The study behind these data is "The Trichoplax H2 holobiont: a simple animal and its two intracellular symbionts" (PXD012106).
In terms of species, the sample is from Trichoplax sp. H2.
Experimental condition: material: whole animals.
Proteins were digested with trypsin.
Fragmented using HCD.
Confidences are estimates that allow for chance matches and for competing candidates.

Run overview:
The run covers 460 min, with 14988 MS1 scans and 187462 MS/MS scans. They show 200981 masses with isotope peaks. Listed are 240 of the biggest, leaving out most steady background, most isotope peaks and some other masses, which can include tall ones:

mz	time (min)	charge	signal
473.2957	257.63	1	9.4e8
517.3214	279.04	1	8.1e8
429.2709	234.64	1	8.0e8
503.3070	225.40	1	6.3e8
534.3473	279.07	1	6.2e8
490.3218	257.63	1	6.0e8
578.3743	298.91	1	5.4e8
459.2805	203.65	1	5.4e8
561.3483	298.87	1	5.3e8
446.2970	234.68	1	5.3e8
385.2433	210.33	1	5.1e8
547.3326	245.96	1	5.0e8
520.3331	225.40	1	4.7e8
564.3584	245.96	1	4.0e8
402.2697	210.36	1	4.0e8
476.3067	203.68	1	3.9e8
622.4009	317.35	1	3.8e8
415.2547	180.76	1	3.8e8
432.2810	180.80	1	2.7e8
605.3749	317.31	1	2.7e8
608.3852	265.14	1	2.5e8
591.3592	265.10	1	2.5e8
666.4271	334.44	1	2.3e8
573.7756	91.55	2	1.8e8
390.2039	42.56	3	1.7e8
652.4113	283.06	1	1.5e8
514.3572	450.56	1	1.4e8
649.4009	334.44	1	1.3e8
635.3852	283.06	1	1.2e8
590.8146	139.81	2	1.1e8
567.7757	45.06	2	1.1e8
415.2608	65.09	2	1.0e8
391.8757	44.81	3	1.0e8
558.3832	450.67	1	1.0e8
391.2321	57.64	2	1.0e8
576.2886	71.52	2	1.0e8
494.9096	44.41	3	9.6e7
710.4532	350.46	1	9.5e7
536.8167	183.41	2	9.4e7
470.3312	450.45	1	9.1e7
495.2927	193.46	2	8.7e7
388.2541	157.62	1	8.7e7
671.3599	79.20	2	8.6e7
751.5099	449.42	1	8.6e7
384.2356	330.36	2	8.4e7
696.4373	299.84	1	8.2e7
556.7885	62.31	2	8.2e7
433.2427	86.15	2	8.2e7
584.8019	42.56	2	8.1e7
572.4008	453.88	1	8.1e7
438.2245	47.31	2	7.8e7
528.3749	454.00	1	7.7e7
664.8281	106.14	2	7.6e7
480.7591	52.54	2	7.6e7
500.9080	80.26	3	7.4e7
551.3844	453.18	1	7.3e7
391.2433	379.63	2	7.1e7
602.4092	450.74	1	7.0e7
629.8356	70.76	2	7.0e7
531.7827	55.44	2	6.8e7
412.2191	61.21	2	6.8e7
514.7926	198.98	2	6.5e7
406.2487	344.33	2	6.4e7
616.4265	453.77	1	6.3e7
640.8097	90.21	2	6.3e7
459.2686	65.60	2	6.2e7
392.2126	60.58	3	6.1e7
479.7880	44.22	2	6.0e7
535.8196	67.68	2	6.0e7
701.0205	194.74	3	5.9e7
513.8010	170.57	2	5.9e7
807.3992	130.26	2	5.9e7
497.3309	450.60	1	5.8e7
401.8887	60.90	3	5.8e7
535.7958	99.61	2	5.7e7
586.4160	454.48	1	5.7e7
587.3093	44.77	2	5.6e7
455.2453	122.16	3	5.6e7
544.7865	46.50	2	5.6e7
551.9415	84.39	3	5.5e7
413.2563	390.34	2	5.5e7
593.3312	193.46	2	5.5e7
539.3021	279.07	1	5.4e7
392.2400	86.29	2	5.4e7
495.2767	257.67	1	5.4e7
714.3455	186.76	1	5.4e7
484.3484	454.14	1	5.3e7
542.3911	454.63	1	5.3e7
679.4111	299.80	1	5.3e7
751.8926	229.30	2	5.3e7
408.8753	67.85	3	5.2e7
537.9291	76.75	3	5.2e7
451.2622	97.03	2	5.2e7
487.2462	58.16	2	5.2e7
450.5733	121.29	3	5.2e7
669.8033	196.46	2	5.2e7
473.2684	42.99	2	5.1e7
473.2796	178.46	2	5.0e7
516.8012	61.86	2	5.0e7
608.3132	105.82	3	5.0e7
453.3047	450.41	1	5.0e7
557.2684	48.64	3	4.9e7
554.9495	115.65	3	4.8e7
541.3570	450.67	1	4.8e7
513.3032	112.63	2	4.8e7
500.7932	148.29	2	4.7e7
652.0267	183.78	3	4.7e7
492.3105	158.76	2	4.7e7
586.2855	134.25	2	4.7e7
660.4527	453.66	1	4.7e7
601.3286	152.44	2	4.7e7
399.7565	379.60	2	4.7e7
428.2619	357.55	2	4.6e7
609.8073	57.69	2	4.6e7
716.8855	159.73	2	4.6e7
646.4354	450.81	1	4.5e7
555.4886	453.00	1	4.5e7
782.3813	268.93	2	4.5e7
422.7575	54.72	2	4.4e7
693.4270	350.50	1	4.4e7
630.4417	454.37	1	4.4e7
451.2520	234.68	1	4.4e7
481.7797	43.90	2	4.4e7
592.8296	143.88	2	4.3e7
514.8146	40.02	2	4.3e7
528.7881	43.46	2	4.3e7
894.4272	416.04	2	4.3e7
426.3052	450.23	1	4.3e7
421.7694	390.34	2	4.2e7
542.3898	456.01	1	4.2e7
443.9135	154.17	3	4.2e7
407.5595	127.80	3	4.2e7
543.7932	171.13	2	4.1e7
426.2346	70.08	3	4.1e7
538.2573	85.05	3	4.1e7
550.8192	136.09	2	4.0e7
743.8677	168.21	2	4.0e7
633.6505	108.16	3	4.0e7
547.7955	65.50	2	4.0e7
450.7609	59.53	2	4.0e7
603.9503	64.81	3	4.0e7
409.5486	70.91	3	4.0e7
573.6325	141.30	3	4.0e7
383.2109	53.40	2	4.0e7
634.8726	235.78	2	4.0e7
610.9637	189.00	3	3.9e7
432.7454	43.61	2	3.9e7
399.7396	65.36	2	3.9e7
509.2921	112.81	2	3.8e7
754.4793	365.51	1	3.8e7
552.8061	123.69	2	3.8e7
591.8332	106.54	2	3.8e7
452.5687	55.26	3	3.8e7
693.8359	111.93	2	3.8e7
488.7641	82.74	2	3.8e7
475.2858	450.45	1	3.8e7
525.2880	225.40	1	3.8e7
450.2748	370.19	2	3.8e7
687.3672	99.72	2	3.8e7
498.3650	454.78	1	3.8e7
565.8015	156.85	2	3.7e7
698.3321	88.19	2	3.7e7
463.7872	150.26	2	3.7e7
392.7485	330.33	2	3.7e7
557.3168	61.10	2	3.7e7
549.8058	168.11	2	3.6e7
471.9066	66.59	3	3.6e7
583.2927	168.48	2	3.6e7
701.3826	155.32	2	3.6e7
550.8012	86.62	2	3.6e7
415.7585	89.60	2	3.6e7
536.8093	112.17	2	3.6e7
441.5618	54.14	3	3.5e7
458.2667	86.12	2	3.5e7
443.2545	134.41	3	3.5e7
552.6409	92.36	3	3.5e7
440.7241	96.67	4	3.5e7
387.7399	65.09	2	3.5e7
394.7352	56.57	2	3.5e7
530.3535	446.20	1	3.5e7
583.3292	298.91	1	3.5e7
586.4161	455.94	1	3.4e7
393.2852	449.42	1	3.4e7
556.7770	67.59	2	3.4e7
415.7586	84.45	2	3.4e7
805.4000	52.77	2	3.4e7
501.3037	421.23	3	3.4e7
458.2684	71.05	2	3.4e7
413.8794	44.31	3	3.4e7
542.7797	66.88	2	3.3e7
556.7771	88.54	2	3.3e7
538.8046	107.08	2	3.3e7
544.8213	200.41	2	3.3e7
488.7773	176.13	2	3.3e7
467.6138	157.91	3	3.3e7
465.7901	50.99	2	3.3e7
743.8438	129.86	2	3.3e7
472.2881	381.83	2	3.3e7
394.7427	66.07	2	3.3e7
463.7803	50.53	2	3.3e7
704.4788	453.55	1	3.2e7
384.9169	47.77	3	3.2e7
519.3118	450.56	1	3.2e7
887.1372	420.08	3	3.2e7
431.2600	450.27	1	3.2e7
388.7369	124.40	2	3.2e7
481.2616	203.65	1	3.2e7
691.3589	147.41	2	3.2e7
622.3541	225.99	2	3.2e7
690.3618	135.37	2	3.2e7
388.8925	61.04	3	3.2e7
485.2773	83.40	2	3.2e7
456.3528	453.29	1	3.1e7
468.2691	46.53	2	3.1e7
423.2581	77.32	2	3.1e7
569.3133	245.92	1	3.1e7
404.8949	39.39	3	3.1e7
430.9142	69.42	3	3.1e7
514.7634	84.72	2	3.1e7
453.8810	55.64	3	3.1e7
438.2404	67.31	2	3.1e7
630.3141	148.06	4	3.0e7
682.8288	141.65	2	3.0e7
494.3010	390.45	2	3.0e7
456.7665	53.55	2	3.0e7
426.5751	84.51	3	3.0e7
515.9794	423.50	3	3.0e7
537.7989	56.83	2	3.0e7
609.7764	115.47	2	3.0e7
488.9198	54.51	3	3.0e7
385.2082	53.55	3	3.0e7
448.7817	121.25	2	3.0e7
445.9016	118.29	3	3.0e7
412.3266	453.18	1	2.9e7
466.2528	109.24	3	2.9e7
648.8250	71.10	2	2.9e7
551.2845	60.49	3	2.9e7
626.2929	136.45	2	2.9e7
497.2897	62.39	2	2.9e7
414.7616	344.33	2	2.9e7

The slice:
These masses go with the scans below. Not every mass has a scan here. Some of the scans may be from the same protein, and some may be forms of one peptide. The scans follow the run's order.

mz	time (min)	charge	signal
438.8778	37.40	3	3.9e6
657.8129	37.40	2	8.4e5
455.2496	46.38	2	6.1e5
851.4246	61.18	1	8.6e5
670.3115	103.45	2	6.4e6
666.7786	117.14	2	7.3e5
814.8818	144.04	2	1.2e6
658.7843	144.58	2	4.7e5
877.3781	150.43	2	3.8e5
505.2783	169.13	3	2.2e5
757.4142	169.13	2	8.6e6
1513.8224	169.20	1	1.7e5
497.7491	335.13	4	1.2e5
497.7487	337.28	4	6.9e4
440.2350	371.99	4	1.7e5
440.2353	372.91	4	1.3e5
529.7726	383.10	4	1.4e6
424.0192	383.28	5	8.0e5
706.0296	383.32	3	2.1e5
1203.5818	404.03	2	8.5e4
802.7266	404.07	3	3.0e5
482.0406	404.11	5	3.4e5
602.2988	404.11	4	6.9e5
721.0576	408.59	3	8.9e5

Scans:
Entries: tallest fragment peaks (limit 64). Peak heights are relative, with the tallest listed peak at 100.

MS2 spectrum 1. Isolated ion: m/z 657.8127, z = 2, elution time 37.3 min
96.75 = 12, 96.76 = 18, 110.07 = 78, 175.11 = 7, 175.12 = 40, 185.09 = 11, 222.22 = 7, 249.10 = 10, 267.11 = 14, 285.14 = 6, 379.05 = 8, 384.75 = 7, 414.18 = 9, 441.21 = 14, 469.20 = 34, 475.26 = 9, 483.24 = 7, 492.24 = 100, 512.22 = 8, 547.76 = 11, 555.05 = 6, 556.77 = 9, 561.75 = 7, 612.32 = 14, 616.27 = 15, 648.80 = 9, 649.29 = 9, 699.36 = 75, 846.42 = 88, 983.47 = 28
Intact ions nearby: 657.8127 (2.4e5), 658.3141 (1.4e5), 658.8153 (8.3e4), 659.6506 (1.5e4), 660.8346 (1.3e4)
Fragment matches: Imm-H at 110.07 | a2 at 175.11 | y1 at 175.12 | b2-H2O at 185.09 | int. EH-H2O at 249.10 | int. EH at 267.11 | int. HF at 285.14 | int. EHF at 414.18 | a4 at 441.21 | b4 at 469.20 | y4 at 475.26 | y8-H2O++ at 483.24 | y8++ at 492.24 | b9-H2O++ at 512.22 | y9-H2O++ at 547.76 | y9++ at 556.77 | b10-H2O++ at 561.75 | y5 at 612.32 | b5 at 616.27 | prec-H2O++ at 648.80 | prec-NH3++ at 649.29 | y6 at 699.36 | y7 at 846.42 | y8 at 983.47
Shortlist:
  TTEHFSHNSVR (confidence 99%)
Source protein: Serine/threonine-protein phosphatase (TRIADDRAFT_24726, B3RW45, Trichoplax adhaerens)

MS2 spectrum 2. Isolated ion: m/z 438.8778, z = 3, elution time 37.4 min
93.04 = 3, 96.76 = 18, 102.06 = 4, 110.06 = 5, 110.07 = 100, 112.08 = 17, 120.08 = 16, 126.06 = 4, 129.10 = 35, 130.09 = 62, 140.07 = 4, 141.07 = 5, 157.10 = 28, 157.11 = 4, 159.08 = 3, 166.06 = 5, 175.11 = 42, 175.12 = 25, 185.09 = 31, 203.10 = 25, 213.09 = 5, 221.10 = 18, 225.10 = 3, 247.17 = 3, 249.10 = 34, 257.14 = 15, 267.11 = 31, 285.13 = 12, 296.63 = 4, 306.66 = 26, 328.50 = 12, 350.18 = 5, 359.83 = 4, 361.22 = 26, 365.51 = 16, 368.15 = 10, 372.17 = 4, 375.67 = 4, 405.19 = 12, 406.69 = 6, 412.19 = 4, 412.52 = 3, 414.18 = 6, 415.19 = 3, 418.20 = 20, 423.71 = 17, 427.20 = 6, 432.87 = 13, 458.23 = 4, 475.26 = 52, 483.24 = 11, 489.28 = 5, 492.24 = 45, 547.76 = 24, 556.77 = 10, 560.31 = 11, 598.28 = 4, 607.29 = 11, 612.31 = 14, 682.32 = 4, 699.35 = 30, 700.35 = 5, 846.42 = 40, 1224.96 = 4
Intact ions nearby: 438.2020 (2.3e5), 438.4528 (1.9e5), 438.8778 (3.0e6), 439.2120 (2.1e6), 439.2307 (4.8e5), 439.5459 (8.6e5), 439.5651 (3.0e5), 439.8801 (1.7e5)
The same neutral mass as scan 1, in a different charge state and at about the same time. The peaks in common include scan 1's y1, y4, y5, y6, y7, y8++ and y9++.
Fragment matches: Imm-E at 102.06 | Imm-H at 110.07 | Imm-F at 120.08 | y1-H2O at 157.11 | a2 at 175.11 | y1 at 175.12 | b2-H2O at 185.09 | b2 at 203.10 | int. SH at 225.10 | int. EH-H2O at 249.10 | int. HF-CO at 257.14 | int. EH at 267.11 | int. HF at 285.13 | y5++ at 306.66 | y8+++ at 328.50 | y6++ at 350.18 | y3 at 361.22 | int. TEH at 368.15 | int. HFS at 372.17 | y10+++ at 405.19 | int. EHF at 414.18 | y7++ at 423.71 | prec-H2O+++ at 432.87 | y4-NH3 at 458.23 | y4 at 475.26 | y8-H2O++ at 483.24 | y8++ at 492.24 | y9-H2O++ at 547.76 | y9++ at 556.77 | y10-H2O++ at 598.28 | y10++ at 607.29 | y5 at 612.31 | y6 at 699.35 | y7 at 846.42
Shortlist:
  TTEHFSHNSVR (confidence 99%)
Source protein: Serine/threonine-protein phosphatase (TRIADDRAFT_24726, B3RW45, Trichoplax adhaerens)

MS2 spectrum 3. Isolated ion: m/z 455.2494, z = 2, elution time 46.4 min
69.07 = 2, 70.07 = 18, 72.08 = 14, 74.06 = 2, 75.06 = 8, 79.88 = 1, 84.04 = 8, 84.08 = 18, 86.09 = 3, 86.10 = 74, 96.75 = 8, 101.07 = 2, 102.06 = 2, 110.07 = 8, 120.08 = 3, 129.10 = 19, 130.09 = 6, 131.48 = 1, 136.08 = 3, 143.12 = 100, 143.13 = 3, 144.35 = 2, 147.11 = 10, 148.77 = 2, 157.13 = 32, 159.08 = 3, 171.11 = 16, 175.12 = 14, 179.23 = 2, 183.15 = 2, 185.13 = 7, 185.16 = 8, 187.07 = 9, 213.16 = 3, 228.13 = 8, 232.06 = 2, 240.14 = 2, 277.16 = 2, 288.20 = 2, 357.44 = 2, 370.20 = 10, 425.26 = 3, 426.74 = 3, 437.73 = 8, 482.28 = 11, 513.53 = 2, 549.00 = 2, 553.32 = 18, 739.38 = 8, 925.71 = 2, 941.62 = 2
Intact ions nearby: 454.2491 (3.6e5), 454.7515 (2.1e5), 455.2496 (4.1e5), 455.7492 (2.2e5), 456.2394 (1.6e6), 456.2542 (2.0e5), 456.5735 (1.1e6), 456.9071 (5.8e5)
Fragment matches: Imm-E-H2O at 84.04 | Imm-L/I at 86.10 | Imm-E at 102.06 | Imm-H at 110.07 | a2 at 143.12 | int. GE-CO at 159.08 | b2 at 171.11 | y1 at 175.12 | int. GE at 187.07 | b3 at 228.13 | y5++ at 277.16 | y2 at 288.20 | y7++ at 370.20 | y3 at 425.26 | y8++ at 426.74 | y4 at 482.28 | y5 at 553.32 | y7 at 739.38
Shortlist:
  GIGEAGHIR (confidence 99%)
Source protein: Transporter (TRIADDRAFT_38332, B3S9D9, Trichoplax adhaerens)

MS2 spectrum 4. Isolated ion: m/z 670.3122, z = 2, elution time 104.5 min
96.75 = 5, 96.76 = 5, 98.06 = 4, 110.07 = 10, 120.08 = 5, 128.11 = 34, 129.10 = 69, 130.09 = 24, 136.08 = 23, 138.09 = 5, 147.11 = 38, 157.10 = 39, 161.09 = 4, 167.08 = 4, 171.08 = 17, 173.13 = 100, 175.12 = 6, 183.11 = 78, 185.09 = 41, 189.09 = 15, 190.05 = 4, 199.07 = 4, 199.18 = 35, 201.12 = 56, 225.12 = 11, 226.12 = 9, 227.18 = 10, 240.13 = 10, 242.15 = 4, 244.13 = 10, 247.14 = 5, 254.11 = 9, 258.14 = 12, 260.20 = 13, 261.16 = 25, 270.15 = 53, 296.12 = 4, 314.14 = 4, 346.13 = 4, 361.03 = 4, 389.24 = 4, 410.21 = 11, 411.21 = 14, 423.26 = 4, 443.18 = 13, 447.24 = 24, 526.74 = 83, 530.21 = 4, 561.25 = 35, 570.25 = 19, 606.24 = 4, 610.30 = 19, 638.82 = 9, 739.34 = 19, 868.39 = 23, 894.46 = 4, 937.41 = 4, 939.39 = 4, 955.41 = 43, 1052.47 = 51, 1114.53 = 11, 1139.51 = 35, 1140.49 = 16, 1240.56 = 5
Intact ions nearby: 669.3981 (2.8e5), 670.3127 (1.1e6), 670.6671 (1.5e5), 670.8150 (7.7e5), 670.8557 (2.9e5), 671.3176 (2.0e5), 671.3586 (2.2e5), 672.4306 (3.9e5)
Fragment matches: y1-H2O at 129.10 | y1-NH3 at 130.09 | Imm-Y at 136.08 | y1 at 147.11 | int. SP-CO at 157.10 | int. TS-CO at 161.09 | int. SP-H2O at 167.08 | int. TS-H2O at 171.08 | a2 at 173.13 | b2-H2O at 183.11 | int. SP at 185.09 | int. TS at 189.09 | b2 at 201.12 | y2-NH3 at 244.13 | y2 at 261.16 | b3-H2O at 270.15 | int. PSE-H2O at 296.12 | int. PSE at 314.14 | int. SEE at 346.13 | int. PSEE at 443.18 | y3 at 447.24 | y8++ at 526.74 | y9-H2O++ at 561.25 | y9++ at 570.25 | int. PSEEY at 606.24 | y4 at 610.30 | y5 at 739.34 | y6 at 868.39 | y7-H2O at 937.41 | y7 at 955.41 | y8 at 1052.47 | y9 at 1139.51 | y10 at 1240.56
Shortlist:
  VTSPSEEYWNK (confidence 99%)
Source protein: Transporter (TRIADDRAFT_38332, B3S9D9, Trichoplax adhaerens)

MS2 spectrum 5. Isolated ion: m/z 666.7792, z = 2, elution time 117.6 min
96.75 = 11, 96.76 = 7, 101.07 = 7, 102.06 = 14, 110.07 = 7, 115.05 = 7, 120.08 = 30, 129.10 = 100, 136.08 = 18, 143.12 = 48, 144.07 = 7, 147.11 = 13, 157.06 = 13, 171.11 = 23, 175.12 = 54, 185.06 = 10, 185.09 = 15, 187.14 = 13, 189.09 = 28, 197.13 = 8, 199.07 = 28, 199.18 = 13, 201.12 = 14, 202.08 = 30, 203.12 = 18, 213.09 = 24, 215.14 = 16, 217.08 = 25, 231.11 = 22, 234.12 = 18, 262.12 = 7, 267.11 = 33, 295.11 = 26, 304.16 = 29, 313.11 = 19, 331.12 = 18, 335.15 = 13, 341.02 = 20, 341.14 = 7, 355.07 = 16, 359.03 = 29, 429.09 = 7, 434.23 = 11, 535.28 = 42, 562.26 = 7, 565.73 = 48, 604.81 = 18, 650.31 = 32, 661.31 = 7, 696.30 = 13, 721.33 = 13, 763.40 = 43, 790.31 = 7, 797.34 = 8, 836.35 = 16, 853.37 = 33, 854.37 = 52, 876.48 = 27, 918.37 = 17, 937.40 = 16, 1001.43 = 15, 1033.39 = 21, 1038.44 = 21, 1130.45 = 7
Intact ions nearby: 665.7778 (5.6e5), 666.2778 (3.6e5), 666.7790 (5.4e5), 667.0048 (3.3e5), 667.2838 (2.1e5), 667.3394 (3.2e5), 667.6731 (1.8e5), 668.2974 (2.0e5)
Fragment matches: Imm-E at 102.06 | Imm-F at 120.08 | y1 at 175.12 | b2-CH4SO at 231.11 | a2 at 267.11 | b2 at 295.11 | y2 at 304.16 | y6 at 721.33 | y7 at 836.35 | y8 at 937.40 | y9 at 1038.44
Shortlist:
  M[+15.9949]FTTDGSWSER (confidence 99%)
Source protein: Transporter (TRIADDRAFT_38332, B3S9D9, Trichoplax adhaerens)

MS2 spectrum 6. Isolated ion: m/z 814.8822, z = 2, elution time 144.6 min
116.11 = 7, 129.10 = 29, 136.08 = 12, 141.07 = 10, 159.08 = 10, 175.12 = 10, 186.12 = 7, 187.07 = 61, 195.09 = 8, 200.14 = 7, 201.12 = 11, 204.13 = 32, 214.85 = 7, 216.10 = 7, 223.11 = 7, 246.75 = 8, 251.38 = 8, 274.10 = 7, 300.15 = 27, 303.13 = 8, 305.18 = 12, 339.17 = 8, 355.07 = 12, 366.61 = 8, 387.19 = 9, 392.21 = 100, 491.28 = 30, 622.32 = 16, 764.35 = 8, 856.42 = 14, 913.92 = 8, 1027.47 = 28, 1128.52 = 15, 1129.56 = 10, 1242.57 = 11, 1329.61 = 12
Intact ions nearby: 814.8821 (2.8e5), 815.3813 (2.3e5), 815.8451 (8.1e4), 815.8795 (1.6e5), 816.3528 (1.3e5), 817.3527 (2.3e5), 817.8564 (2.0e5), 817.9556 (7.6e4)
Fragment matches: none made
Shortlist: unassigned

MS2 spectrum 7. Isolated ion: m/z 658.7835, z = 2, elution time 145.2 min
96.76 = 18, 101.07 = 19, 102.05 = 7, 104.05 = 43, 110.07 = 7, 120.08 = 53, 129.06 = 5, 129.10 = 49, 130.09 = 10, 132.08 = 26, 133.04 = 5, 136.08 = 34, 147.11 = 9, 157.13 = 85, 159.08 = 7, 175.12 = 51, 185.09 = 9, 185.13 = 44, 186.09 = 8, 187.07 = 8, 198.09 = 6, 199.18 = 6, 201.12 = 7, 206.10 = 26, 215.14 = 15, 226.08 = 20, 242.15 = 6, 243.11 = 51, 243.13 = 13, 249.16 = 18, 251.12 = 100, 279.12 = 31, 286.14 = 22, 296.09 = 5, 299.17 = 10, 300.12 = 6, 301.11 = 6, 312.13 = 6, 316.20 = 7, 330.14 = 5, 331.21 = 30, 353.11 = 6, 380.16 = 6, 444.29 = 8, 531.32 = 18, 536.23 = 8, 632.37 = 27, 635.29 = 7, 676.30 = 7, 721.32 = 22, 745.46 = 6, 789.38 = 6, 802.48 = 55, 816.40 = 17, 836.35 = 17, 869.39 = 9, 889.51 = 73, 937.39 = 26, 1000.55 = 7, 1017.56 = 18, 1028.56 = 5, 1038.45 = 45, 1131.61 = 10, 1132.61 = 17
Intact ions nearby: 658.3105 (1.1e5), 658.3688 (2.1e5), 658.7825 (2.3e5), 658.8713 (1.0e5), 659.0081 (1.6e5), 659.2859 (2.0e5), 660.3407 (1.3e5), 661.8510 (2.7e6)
Compared with scan 5, the neutral mass is about 15.99 Da lighter. Recurring here: scan 5's y1, y6, y7, y8 and y9. Moved by the same mass: that scan's b2 to 279.12.
Fragment matches: Imm-E at 102.05 | Imm-M at 104.05 | Imm-F at 120.08 | y1 at 175.12 | a2 at 251.12 | b2 at 279.12 | b3 at 380.16 | y6 at 721.32 | y7 at 836.35 | y8 at 937.39 | y9 at 1038.45
Shortlist:
  MFTTDGSWSER (confidence 98%)
Source protein: Transporter (TRIADDRAFT_38332, B3S9D9, Trichoplax adhaerens)

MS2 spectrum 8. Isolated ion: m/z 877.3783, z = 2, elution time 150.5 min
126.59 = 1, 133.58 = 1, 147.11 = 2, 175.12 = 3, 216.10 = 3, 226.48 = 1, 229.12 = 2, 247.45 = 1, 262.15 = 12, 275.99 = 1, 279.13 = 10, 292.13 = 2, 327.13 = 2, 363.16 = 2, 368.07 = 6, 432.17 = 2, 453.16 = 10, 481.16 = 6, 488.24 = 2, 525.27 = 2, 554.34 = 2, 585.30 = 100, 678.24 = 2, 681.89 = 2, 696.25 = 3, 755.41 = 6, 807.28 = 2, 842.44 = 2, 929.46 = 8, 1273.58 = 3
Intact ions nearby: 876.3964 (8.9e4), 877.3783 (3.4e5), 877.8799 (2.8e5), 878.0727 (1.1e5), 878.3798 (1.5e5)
Fragment matches: none made
Shortlist: not identified

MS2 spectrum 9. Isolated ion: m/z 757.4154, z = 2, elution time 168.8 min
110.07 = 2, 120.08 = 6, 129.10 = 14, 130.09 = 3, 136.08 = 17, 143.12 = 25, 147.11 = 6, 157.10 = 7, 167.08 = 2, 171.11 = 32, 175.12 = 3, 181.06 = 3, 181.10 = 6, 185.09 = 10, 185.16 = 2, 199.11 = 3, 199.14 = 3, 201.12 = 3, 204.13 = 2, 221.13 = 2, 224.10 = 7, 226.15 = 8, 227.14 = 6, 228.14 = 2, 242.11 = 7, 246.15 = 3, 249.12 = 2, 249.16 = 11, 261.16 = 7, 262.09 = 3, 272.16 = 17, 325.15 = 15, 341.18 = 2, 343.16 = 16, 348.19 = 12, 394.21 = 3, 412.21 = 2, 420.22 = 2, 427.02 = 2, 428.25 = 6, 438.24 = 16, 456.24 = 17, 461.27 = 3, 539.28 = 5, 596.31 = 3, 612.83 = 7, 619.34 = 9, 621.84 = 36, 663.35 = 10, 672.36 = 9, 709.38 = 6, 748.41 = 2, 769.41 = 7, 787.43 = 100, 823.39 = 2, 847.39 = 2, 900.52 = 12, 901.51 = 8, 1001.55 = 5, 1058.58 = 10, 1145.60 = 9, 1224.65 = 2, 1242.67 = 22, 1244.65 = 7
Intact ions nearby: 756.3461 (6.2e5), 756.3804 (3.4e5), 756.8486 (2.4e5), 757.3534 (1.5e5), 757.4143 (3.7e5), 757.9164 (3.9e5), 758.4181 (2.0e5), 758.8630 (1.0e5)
Fragment matches: y1-H2O at 129.10 | y1-NH3 at 130.09 | a2 at 143.12 | y1 at 147.11 | int. PS-CO at 157.10 | int. PS-H2O at 167.08 | b2 at 171.11 | int. TP-H2O at 181.10 | int. PS at 185.09 | int. TP at 199.11 | int. LS at 201.12 | y2 at 204.13 | int. PSG-H2O at 224.10 | int. PSG at 242.11 | y3 at 261.16 | b3 at 272.16 | int. TPSG at 343.16 | y4 at 348.19 | y9++ at 394.21 | a5 at 428.25 | b5-H2O at 438.24 | b5 at 456.24 | y5 at 461.27 | b7-H2O at 596.31 | y14-H2O++ at 612.83 | y7 at 619.34 | y14++ at 621.84 | y15-H2O++ at 663.35 | y15++ at 672.36 | b8-H2O at 709.38 | prec-H2O++ at 748.41 | y9-H2O at 769.41 | y9 at 787.43 | y10 at 900.52 | y11 at 1001.55 | y12 at 1058.58 | y14-H2O at 1224.65 | y14 at 1242.67
Shortlist:
  GLTPSGTLPAGTLSGGK (confidence 99%)
Source protein: Serine/threonine-protein phosphatase (TRIADDRAFT_24726, B3RW45, Trichoplax adhaerens)

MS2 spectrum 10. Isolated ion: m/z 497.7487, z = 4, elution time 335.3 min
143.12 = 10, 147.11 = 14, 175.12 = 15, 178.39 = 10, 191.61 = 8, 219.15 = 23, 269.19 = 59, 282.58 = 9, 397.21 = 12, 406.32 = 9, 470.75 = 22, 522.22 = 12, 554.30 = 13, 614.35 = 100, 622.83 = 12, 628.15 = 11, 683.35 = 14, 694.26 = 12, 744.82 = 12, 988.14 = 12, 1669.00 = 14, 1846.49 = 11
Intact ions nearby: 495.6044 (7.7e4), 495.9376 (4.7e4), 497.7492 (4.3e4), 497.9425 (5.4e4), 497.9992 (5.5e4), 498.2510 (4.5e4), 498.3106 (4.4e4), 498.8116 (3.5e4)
Fragment matches: y1 at 175.12 | y8++ at 470.75 | b4 at 522.22 | y4 at 554.30 | y5 at 683.35 | b6 at 694.26
Shortlist:
  DDKYGDLQISAVEHELR (confidence 90%)
Source protein: Transporter (TRIADDRAFT_38332, B3S9D9, Trichoplax adhaerens)

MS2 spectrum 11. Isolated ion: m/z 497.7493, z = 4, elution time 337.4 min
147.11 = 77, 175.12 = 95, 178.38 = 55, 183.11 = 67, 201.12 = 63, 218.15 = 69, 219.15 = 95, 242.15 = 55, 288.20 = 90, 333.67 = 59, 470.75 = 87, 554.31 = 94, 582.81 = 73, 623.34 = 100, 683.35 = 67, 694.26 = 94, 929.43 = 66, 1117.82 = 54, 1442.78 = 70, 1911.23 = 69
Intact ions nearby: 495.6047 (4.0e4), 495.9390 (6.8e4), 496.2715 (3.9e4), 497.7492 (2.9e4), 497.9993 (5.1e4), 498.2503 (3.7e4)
The same precursor as scan 10, but 2 min later. Shared peaks include scan 10's b6, y1, y4, y5 and y8++.
Fragment matches: y1 at 175.12 | int. IS-H2O at 183.11 | int. IS at 201.12 | int. LQ at 242.15 | y2 at 288.20 | y8++ at 470.75 | y4 at 554.31 | y10-NH3++ at 582.81 | y5 at 683.35 | b6 at 694.26
Shortlist:
  DDKYGDLQISAVEHELR (confidence 90%)
Source protein: Transporter (TRIADDRAFT_38332, B3S9D9, Trichoplax adhaerens)

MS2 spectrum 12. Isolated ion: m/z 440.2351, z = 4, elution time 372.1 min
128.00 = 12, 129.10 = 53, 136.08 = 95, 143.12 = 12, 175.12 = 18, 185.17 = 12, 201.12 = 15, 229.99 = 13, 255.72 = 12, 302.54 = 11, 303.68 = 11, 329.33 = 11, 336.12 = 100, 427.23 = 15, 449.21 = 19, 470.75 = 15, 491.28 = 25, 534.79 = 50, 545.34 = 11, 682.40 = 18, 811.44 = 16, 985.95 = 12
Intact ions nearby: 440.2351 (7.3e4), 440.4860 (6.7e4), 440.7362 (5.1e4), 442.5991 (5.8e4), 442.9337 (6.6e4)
Fragment matches: y1-H2O at 129.10 | Imm-Y at 136.08 | int. IS at 201.12 | b3 at 336.12 | b4 at 449.21 | y8++ at 491.28 | y9++ at 534.79 | y4 at 545.34 | y5 at 682.40 | y6 at 811.44
Shortlist:
  YGDLQISAVEHELRK (confidence 99%)
Source protein: Transporter (TRIADDRAFT_38332, B3S9D9, Trichoplax adhaerens)

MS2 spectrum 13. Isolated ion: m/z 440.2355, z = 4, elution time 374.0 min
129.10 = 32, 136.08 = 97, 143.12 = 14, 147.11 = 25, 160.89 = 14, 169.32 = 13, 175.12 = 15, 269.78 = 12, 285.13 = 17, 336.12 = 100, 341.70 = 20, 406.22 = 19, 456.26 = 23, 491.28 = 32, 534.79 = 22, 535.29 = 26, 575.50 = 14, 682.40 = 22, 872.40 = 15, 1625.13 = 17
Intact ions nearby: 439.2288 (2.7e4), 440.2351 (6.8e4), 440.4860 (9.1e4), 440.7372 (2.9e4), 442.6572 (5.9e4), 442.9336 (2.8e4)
Same precursor as scan 12, but 2 min later. The peaks in common include scan 12's b3, y5, y8++ and y9++.
Fragment matches: y1-H2O at 129.10 | Imm-Y at 136.08 | y1 at 147.11 | b3 at 336.12 | y5++ at 341.70 | y6++ at 406.22 | y8++ at 491.28 | y9++ at 534.79 | y9++ isotope at 535.29 | y5 at 682.40
Shortlist:
  YGDLQISAVEHELRK (confidence 90%)
Source protein: Transporter (TRIADDRAFT_38332, B3S9D9, Trichoplax adhaerens)

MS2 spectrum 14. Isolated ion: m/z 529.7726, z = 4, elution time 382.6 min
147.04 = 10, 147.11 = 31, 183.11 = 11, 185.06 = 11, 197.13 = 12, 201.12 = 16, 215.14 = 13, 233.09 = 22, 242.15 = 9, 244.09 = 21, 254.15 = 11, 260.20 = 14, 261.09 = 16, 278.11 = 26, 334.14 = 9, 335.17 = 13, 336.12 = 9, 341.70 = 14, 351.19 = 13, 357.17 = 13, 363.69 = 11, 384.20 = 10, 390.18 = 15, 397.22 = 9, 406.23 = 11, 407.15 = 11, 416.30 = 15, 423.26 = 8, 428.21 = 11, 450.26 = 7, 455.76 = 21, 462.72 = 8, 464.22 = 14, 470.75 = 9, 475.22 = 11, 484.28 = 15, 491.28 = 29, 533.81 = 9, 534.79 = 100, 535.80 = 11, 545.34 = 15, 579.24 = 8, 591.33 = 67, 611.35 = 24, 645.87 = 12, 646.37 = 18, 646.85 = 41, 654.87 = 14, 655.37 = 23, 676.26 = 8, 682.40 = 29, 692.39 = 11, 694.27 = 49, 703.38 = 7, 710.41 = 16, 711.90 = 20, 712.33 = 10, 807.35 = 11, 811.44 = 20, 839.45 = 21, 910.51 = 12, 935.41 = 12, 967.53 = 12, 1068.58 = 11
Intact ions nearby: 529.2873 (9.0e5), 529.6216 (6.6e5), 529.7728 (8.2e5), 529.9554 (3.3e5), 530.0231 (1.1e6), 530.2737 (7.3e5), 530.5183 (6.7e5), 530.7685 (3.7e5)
Relative to scan 11, the neutral mass is about 128.09 Da heavier. The peaks in common include scan 11's b6. Moved by the same mass, divided by the ion's charge: scan 11's y2 to 416.30 (y3 here), y4 to 682.40 (y5 here), y5 to 811.44 (y6 here), y8++ to 534.79 (y9++ here).
Fragment matches: y1 at 147.11 | int. IS-H2O at 183.11 | int. IS at 201.12 | int. LQ at 242.15 | int. YGD at 336.12 | y5++ at 341.70 | y6-H2O++ at 397.22 | y6++ at 406.23 | y3 at 416.30 | y7++ at 455.76 | int. DKYG at 464.22 | y8++ at 491.28 | y9++ at 534.79 | y4 at 545.34 | b5 at 579.24 | y10++ at 591.33 | y11-H2O++ at 646.37 | y11-NH3++ at 646.85 | y11++ at 655.37 | b6-H2O at 676.26 | y5 at 682.40 | b6 at 694.27 | b7 at 807.35 | y6 at 811.44 | y7 at 910.51 | b8 at 935.41 | y9 at 1068.58
Shortlist:
  DDKYGDLQISAVEHELRK (confidence 99%)
Source protein: Transporter (TRIADDRAFT_38332, B3S9D9, Trichoplax adhaerens)
Apparently also in the isolation window: YNEIVKEVSTYIK, charge 3, m/z 529.29; its peaks: y2 at 260.20 | b2 at 278.11 | b3 at 407.15 | y3 at 423.26 | y6 at 710.41 | y7 at 839.45

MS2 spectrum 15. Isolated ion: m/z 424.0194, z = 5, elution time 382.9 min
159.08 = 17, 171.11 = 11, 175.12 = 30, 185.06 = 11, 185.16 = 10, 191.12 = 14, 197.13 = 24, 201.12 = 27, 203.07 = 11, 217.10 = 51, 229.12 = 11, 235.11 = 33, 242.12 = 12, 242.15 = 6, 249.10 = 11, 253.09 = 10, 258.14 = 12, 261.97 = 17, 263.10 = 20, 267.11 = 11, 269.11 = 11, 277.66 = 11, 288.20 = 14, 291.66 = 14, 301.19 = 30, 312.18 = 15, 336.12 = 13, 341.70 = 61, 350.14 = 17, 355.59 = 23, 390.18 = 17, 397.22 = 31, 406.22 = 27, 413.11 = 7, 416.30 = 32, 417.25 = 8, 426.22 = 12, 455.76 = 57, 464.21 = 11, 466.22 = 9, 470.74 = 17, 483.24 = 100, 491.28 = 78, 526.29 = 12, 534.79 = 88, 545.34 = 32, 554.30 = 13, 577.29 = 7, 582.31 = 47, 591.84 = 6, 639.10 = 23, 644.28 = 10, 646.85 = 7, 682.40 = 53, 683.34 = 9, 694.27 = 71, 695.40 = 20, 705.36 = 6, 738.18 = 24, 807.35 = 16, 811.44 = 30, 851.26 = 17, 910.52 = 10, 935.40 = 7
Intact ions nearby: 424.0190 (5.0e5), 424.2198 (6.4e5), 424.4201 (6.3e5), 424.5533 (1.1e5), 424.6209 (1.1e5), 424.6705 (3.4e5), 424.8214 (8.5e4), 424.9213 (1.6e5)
The same neutral mass as scan 14, in a different charge state and at about the same time. The peaks in common include scan 14's y4, y5, y5++, y6, y6++, y7++, y8++ and y9++.
Fragment matches: int. SA at 159.08 | int. AV at 171.11 | int. IS at 201.12 | a2 at 203.07 | int. DL at 229.12 | int. LQ at 242.15 | int. EH-H2O at 249.10 | int. SAV at 258.14 | int. EH at 267.11 | int. YGD at 336.12 | y5++ at 341.70 | y6-H2O++ at 397.22 | y6++ at 406.22 | y3 at 416.30 | y7++ at 455.76 | int. DKYG at 464.21 | y8++ at 491.28 | y9++ at 534.79 | y4 at 545.34 | y11-NH3++ at 646.85 | y5 at 682.40 | b6 at 694.27 | b7 at 807.35 | y6 at 811.44 | b8 at 935.40
Shortlist:
  DDKYGDLQISAVEHELRK (confidence 99%)
Source protein: Transporter (TRIADDRAFT_38332, B3S9D9, Trichoplax adhaerens)

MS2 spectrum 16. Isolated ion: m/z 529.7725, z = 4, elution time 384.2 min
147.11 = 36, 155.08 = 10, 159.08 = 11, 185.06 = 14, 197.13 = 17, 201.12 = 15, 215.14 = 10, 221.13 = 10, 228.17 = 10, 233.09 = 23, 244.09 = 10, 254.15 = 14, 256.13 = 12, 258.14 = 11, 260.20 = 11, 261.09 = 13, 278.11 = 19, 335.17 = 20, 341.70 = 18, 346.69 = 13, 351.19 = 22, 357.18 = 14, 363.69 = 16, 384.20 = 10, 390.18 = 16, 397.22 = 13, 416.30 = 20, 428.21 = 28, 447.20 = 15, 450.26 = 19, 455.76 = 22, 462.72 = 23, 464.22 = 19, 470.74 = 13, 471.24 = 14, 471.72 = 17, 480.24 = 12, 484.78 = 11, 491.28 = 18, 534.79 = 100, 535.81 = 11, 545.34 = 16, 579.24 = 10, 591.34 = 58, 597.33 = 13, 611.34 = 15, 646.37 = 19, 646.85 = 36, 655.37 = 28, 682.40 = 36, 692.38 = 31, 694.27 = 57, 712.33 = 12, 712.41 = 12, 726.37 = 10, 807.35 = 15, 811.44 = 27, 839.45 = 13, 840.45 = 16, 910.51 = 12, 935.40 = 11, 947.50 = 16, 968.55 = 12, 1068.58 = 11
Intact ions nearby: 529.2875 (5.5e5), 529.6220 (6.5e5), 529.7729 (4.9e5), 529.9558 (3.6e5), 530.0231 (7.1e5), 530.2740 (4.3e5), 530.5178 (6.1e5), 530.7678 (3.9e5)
Same neutral mass as scan 15, in a different charge state. The peaks in common include that scan's y3, y4, y5, y5++, y6, y7++, y8++ and y9++.
Fragment matches: y1 at 147.11 | int. SA at 159.08 | int. IS at 201.12 | int. SAV at 258.14 | y5++ at 341.70 | int. DLQ at 357.18 | y6-H2O++ at 397.22 | y3 at 416.30 | y7++ at 455.76 | int. DKYG at 464.22 | y8++ at 491.28 | y9++ at 534.79 | y4 at 545.34 | b5 at 579.24 | y10++ at 591.34 | y11-NH3++ at 646.85 | y5 at 682.40 | b6 at 694.27 | b7 at 807.35 | y6 at 811.44 | y7 at 910.51 | y9 at 1068.58
Shortlist:
  DDKYGDLQISAVEHELRK (confidence 99%)
Source protein: Transporter (TRIADDRAFT_38332, B3S9D9, Trichoplax adhaerens)

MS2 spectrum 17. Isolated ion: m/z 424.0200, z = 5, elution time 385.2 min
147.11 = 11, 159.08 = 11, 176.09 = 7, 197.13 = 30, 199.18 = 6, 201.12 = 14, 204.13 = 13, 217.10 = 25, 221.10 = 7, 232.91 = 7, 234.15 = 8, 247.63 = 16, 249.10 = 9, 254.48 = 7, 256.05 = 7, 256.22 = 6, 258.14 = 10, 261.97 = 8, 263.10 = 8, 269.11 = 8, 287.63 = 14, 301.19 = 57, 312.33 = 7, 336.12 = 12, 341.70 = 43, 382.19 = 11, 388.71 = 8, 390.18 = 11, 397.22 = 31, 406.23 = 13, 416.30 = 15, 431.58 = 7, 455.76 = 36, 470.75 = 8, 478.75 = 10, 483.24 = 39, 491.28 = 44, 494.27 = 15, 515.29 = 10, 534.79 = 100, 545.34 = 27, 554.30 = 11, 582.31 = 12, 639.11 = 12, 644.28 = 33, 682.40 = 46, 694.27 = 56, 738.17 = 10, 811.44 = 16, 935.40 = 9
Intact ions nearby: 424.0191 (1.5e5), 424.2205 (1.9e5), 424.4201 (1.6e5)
Same neutral mass as scan 14, at another charge, but 3 min later. Recurring here: scan 14's y4, y5, y5++, y6, y6++, y7++, y8++ and y9++.
Fragment matches: y1 at 147.11 | int. SA at 159.08 | int. IS at 201.12 | int. SAV at 258.14 | int. YGD at 336.12 | y5++ at 341.70 | y6-H2O++ at 397.22 | y6++ at 406.23 | y3 at 416.30 | y7++ at 455.76 | y8++ at 491.28 | y9++ at 534.79 | y4 at 545.34 | y5 at 682.40 | b6 at 694.27 | y6 at 811.44 | b8 at 935.40
Shortlist:
  DDKYGDLQISAVEHELRK (confidence 99%)
Source protein: Transporter (TRIADDRAFT_38332, B3S9D9, Trichoplax adhaerens)

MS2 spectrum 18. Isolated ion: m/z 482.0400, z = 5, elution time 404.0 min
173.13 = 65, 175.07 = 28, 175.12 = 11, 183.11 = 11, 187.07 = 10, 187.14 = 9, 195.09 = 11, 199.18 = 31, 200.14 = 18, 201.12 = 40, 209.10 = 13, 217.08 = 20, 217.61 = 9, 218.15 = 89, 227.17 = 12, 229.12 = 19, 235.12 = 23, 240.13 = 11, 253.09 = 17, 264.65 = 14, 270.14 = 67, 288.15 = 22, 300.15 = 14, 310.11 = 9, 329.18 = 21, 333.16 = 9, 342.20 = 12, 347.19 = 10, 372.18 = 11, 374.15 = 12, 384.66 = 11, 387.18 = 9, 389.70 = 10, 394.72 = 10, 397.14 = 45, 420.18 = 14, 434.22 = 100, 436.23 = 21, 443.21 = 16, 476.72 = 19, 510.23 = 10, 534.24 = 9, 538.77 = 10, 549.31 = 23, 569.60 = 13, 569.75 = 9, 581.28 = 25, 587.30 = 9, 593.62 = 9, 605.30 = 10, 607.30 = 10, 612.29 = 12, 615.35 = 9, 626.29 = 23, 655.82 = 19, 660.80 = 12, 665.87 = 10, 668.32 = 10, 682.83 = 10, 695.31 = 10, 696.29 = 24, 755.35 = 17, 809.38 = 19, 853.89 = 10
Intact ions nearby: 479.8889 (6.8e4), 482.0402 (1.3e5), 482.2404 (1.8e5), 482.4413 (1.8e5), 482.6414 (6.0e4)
Fragment matches: b2 at 175.07 | int. DA at 187.07 | int. GH at 195.09 | int. LL-CO at 199.18 | y2-H2O at 200.14 | y2-NH3 at 201.12 | y4-NH3++ at 209.10 | int. SE at 217.08 | y4++ at 217.61 | y2 at 218.15 | int. LL at 227.17 | int. LD at 229.12 | int. PH at 235.12 | int. HD at 253.09 | b3-H2O at 270.14 | b3 at 288.15 | int. LDA at 300.15 | int. GHD at 310.11 | y3-H2O at 329.18 | int. LLD at 342.20 | y3 at 347.19 | int. PHH at 372.18 | int. DAIS at 387.18 | int. SGHD at 397.14 | y4 at 434.22 | int. PHHA at 443.21 | y10++ at 538.77 | y16+++ at 569.60 | b6 at 587.30 | y11++ at 607.30 | y12++ at 655.82 | y6 at 668.32 | y7 at 755.35 | y16++ at 853.89
Shortlist:
  SSLLDAISGHDPHHAISSFSEAK (confidence 99%)
Source protein: Serine/threonine-protein phosphatase (TRIADDRAFT_24726, B3RW45, Trichoplax adhaerens)

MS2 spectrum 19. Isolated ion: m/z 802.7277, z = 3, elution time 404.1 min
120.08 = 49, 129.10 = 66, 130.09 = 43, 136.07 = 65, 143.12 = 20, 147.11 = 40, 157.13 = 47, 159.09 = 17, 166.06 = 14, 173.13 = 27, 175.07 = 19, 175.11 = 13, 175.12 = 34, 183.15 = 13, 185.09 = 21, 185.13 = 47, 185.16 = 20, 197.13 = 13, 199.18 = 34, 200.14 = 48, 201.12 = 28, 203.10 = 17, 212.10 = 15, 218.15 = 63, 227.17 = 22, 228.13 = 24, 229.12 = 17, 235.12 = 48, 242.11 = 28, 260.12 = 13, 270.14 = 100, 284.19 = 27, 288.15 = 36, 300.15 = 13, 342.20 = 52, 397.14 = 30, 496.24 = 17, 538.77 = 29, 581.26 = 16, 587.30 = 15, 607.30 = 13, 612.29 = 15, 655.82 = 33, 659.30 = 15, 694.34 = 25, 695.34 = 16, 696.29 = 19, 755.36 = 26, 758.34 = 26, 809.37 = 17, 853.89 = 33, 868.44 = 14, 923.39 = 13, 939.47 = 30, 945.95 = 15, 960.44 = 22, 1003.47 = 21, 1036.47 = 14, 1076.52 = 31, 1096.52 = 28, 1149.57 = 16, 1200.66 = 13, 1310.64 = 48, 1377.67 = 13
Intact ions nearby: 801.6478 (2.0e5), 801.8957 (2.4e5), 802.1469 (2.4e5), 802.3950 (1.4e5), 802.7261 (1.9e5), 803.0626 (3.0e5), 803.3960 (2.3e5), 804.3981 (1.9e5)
The same neutral mass as scan 18, in a different charge state and at about the same time. The peaks in common include that scan's b3, b6, y2, y7, y10++, y11++, y12++ and y16++.
Fragment matches: Imm-F at 120.08 | y1-H2O at 129.10 | y1-NH3 at 130.09 | y1 at 147.11 | int. AI-CO at 157.13 | b2 at 175.07 | int. AI at 185.13 | int. LL-CO at 199.18 | y2-H2O at 200.14 | y2-NH3 at 201.12 | y2 at 218.15 | int. LL at 227.17 | int. LD at 229.12 | int. PH at 235.12 | b3-H2O at 270.14 | b3 at 288.15 | int. LDA at 300.15 | int. LLD at 342.20 | int. SGHD at 397.14 | y10++ at 538.77 | b6 at 587.30 | y11++ at 607.30 | y12++ at 655.82 | y7 at 755.36 | y16++ at 853.89 | y8 at 868.44 | y9 at 939.47 | y18++ at 945.95 | y19++ at 1003.47 | y10 at 1076.52 | b11 at 1096.52 | y12 at 1310.64
Shortlist:
  SSLLDAISGHDPHHAISSFSEAK (confidence 99%)
Source protein: Serine/threonine-protein phosphatase (TRIADDRAFT_24726, B3RW45, Trichoplax adhaerens)

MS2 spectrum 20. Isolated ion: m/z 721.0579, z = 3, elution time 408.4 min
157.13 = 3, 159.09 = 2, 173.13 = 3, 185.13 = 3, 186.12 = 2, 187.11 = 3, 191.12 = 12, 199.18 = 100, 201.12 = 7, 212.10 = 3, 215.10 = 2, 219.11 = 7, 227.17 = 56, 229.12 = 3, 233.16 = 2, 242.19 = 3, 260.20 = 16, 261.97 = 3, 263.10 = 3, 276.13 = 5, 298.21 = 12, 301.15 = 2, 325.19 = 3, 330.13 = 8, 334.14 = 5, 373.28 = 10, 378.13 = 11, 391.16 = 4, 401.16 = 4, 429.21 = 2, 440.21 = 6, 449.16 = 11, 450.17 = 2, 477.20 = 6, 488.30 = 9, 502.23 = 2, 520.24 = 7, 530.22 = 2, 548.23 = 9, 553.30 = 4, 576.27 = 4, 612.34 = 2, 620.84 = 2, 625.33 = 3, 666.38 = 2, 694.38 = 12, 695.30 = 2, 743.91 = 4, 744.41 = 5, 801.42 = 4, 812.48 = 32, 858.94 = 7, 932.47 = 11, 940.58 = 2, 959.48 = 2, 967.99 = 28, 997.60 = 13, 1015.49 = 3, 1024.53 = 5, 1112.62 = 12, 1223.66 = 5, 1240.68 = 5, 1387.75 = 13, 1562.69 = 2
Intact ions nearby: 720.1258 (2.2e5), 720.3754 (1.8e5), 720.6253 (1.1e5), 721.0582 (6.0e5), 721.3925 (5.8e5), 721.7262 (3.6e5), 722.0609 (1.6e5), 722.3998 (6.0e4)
Fragment matches: int. LA-CO at 157.13 | int. LA at 185.13 | int. GK at 186.12 | int. DV-CO at 187.11 | int. AF-CO at 191.12 | a2 at 199.18 | int. ID-CO at 201.12 | int. PN at 212.10 | int. DV at 215.10 | int. AF at 219.11 | b2 at 227.17 | int. ID at 229.12 | y2-H2O at 242.19 | y2 at 260.20 | int. FD at 263.10 | int. FQ at 276.13 | b3 at 298.21 | int. DGK at 301.15 | int. PNI at 325.19 | int. DDV at 330.13 | int. AFD at 334.14 | y3 at 373.28 | int. FDD at 378.13 | int. FQD at 391.16 | int. QDGK at 429.21 | int. PNID at 440.21 | int. FDDV at 477.20 | y4 at 488.30 | int. PNIDI at 553.30 | y11-NH3++ at 612.34 | y11++ at 620.84 | int. PNIDIL at 666.38 | y12++ at 694.38 | y13++ at 743.91 | y13++ isotope at 744.41 | y14++ at 801.42 | y7 at 812.48 | y15++ at 858.94 | y16++ at 932.47 | y8 at 940.58 | y17-NH3++ at 959.48 | y17++ at 967.99 | y9 at 997.60 | y18++ at 1024.53 | y10 at 1112.62 | y11-NH3 at 1223.66 | y11 at 1240.68 | y12 at 1387.75
Shortlist:
  ILAFDDVFQDGKPNIDILK (confidence 99%)
Source protein: Serine/threonine-protein phosphatase (TRIADDRAFT_24726, B3RW45, Trichoplax adhaerens)

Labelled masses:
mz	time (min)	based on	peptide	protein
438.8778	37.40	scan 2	TTEHFSHNSVR	Serine/threonine-protein phosphatase (B3RW45)
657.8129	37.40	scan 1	TTEHFSHNSVR	Serine/threonine-protein phosphatase (B3RW45)
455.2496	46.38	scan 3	GIGEAGHIR	Transporter (B3S9D9)
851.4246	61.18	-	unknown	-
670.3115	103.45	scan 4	VTSPSEEYWNK	Transporter (B3S9D9)
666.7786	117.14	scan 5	M[+15.9949]FTTDGSWSER	Transporter (B3S9D9)
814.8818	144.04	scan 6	unknown	-
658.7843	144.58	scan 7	MFTTDGSWSER	Transporter (B3S9D9)
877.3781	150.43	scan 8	unknown	-
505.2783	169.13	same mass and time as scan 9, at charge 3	GLTPSGTLPAGTLSGGK	Serine/threonine-protein phosphatase (B3RW45)
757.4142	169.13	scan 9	GLTPSGTLPAGTLSGGK	Serine/threonine-protein phosphatase (B3RW45)
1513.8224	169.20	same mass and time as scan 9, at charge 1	GLTPSGTLPAGTLSGGK	Serine/threonine-protein phosphatase (B3RW45)
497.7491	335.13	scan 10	DDKYGDLQISAVEHELR	Transporter (B3S9D9)
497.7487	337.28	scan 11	DDKYGDLQISAVEHELR	Transporter (B3S9D9)
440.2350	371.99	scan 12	YGDLQISAVEHELRK	Transporter (B3S9D9)
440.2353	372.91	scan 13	YGDLQISAVEHELRK	Transporter (B3S9D9)
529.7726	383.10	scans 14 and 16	DDKYGDLQISAVEHELRK	Transporter (B3S9D9)
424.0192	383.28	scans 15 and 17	DDKYGDLQISAVEHELRK	Transporter (B3S9D9)
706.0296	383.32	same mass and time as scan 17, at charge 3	DDKYGDLQISAVEHELRK	Transporter (B3S9D9)
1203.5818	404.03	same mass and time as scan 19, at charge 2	SSLLDAISGHDPHHAISSFSEAK	Serine/threonine-protein phosphatase (B3RW45)
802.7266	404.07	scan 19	SSLLDAISGHDPHHAISSFSEAK	Serine/threonine-protein phosphatase (B3RW45)
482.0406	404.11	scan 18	SSLLDAISGHDPHHAISSFSEAK	Serine/threonine-protein phosphatase (B3RW45)
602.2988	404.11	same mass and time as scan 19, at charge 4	SSLLDAISGHDPHHAISSFSEAK	Serine/threonine-protein phosphatase (B3RW45)
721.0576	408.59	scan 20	ILAFDDVFQDGKPNIDILK	Serine/threonine-protein phosphatase (B3RW45)

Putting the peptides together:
- Scans 1, 2, 9, 18, 19 and 20: 4 peptides of Serine/threonine-protein phosphatase (TRIADDRAFT_24726, B3RW45, Trichoplax adhaerens). These scans cover residues 8-26, 223-233 and 409-448 of its 473 residues.
- Scans 3, 4, 5, 7, 10, 11, 12, 13, 14, 15, 16 and 17: 6 peptides of Transporter (TRIADDRAFT_38332, B3S9D9, Trichoplax adhaerens). These scans cover residues 191-201, 209-217, 563-573 and 582-599 of its 609 residues.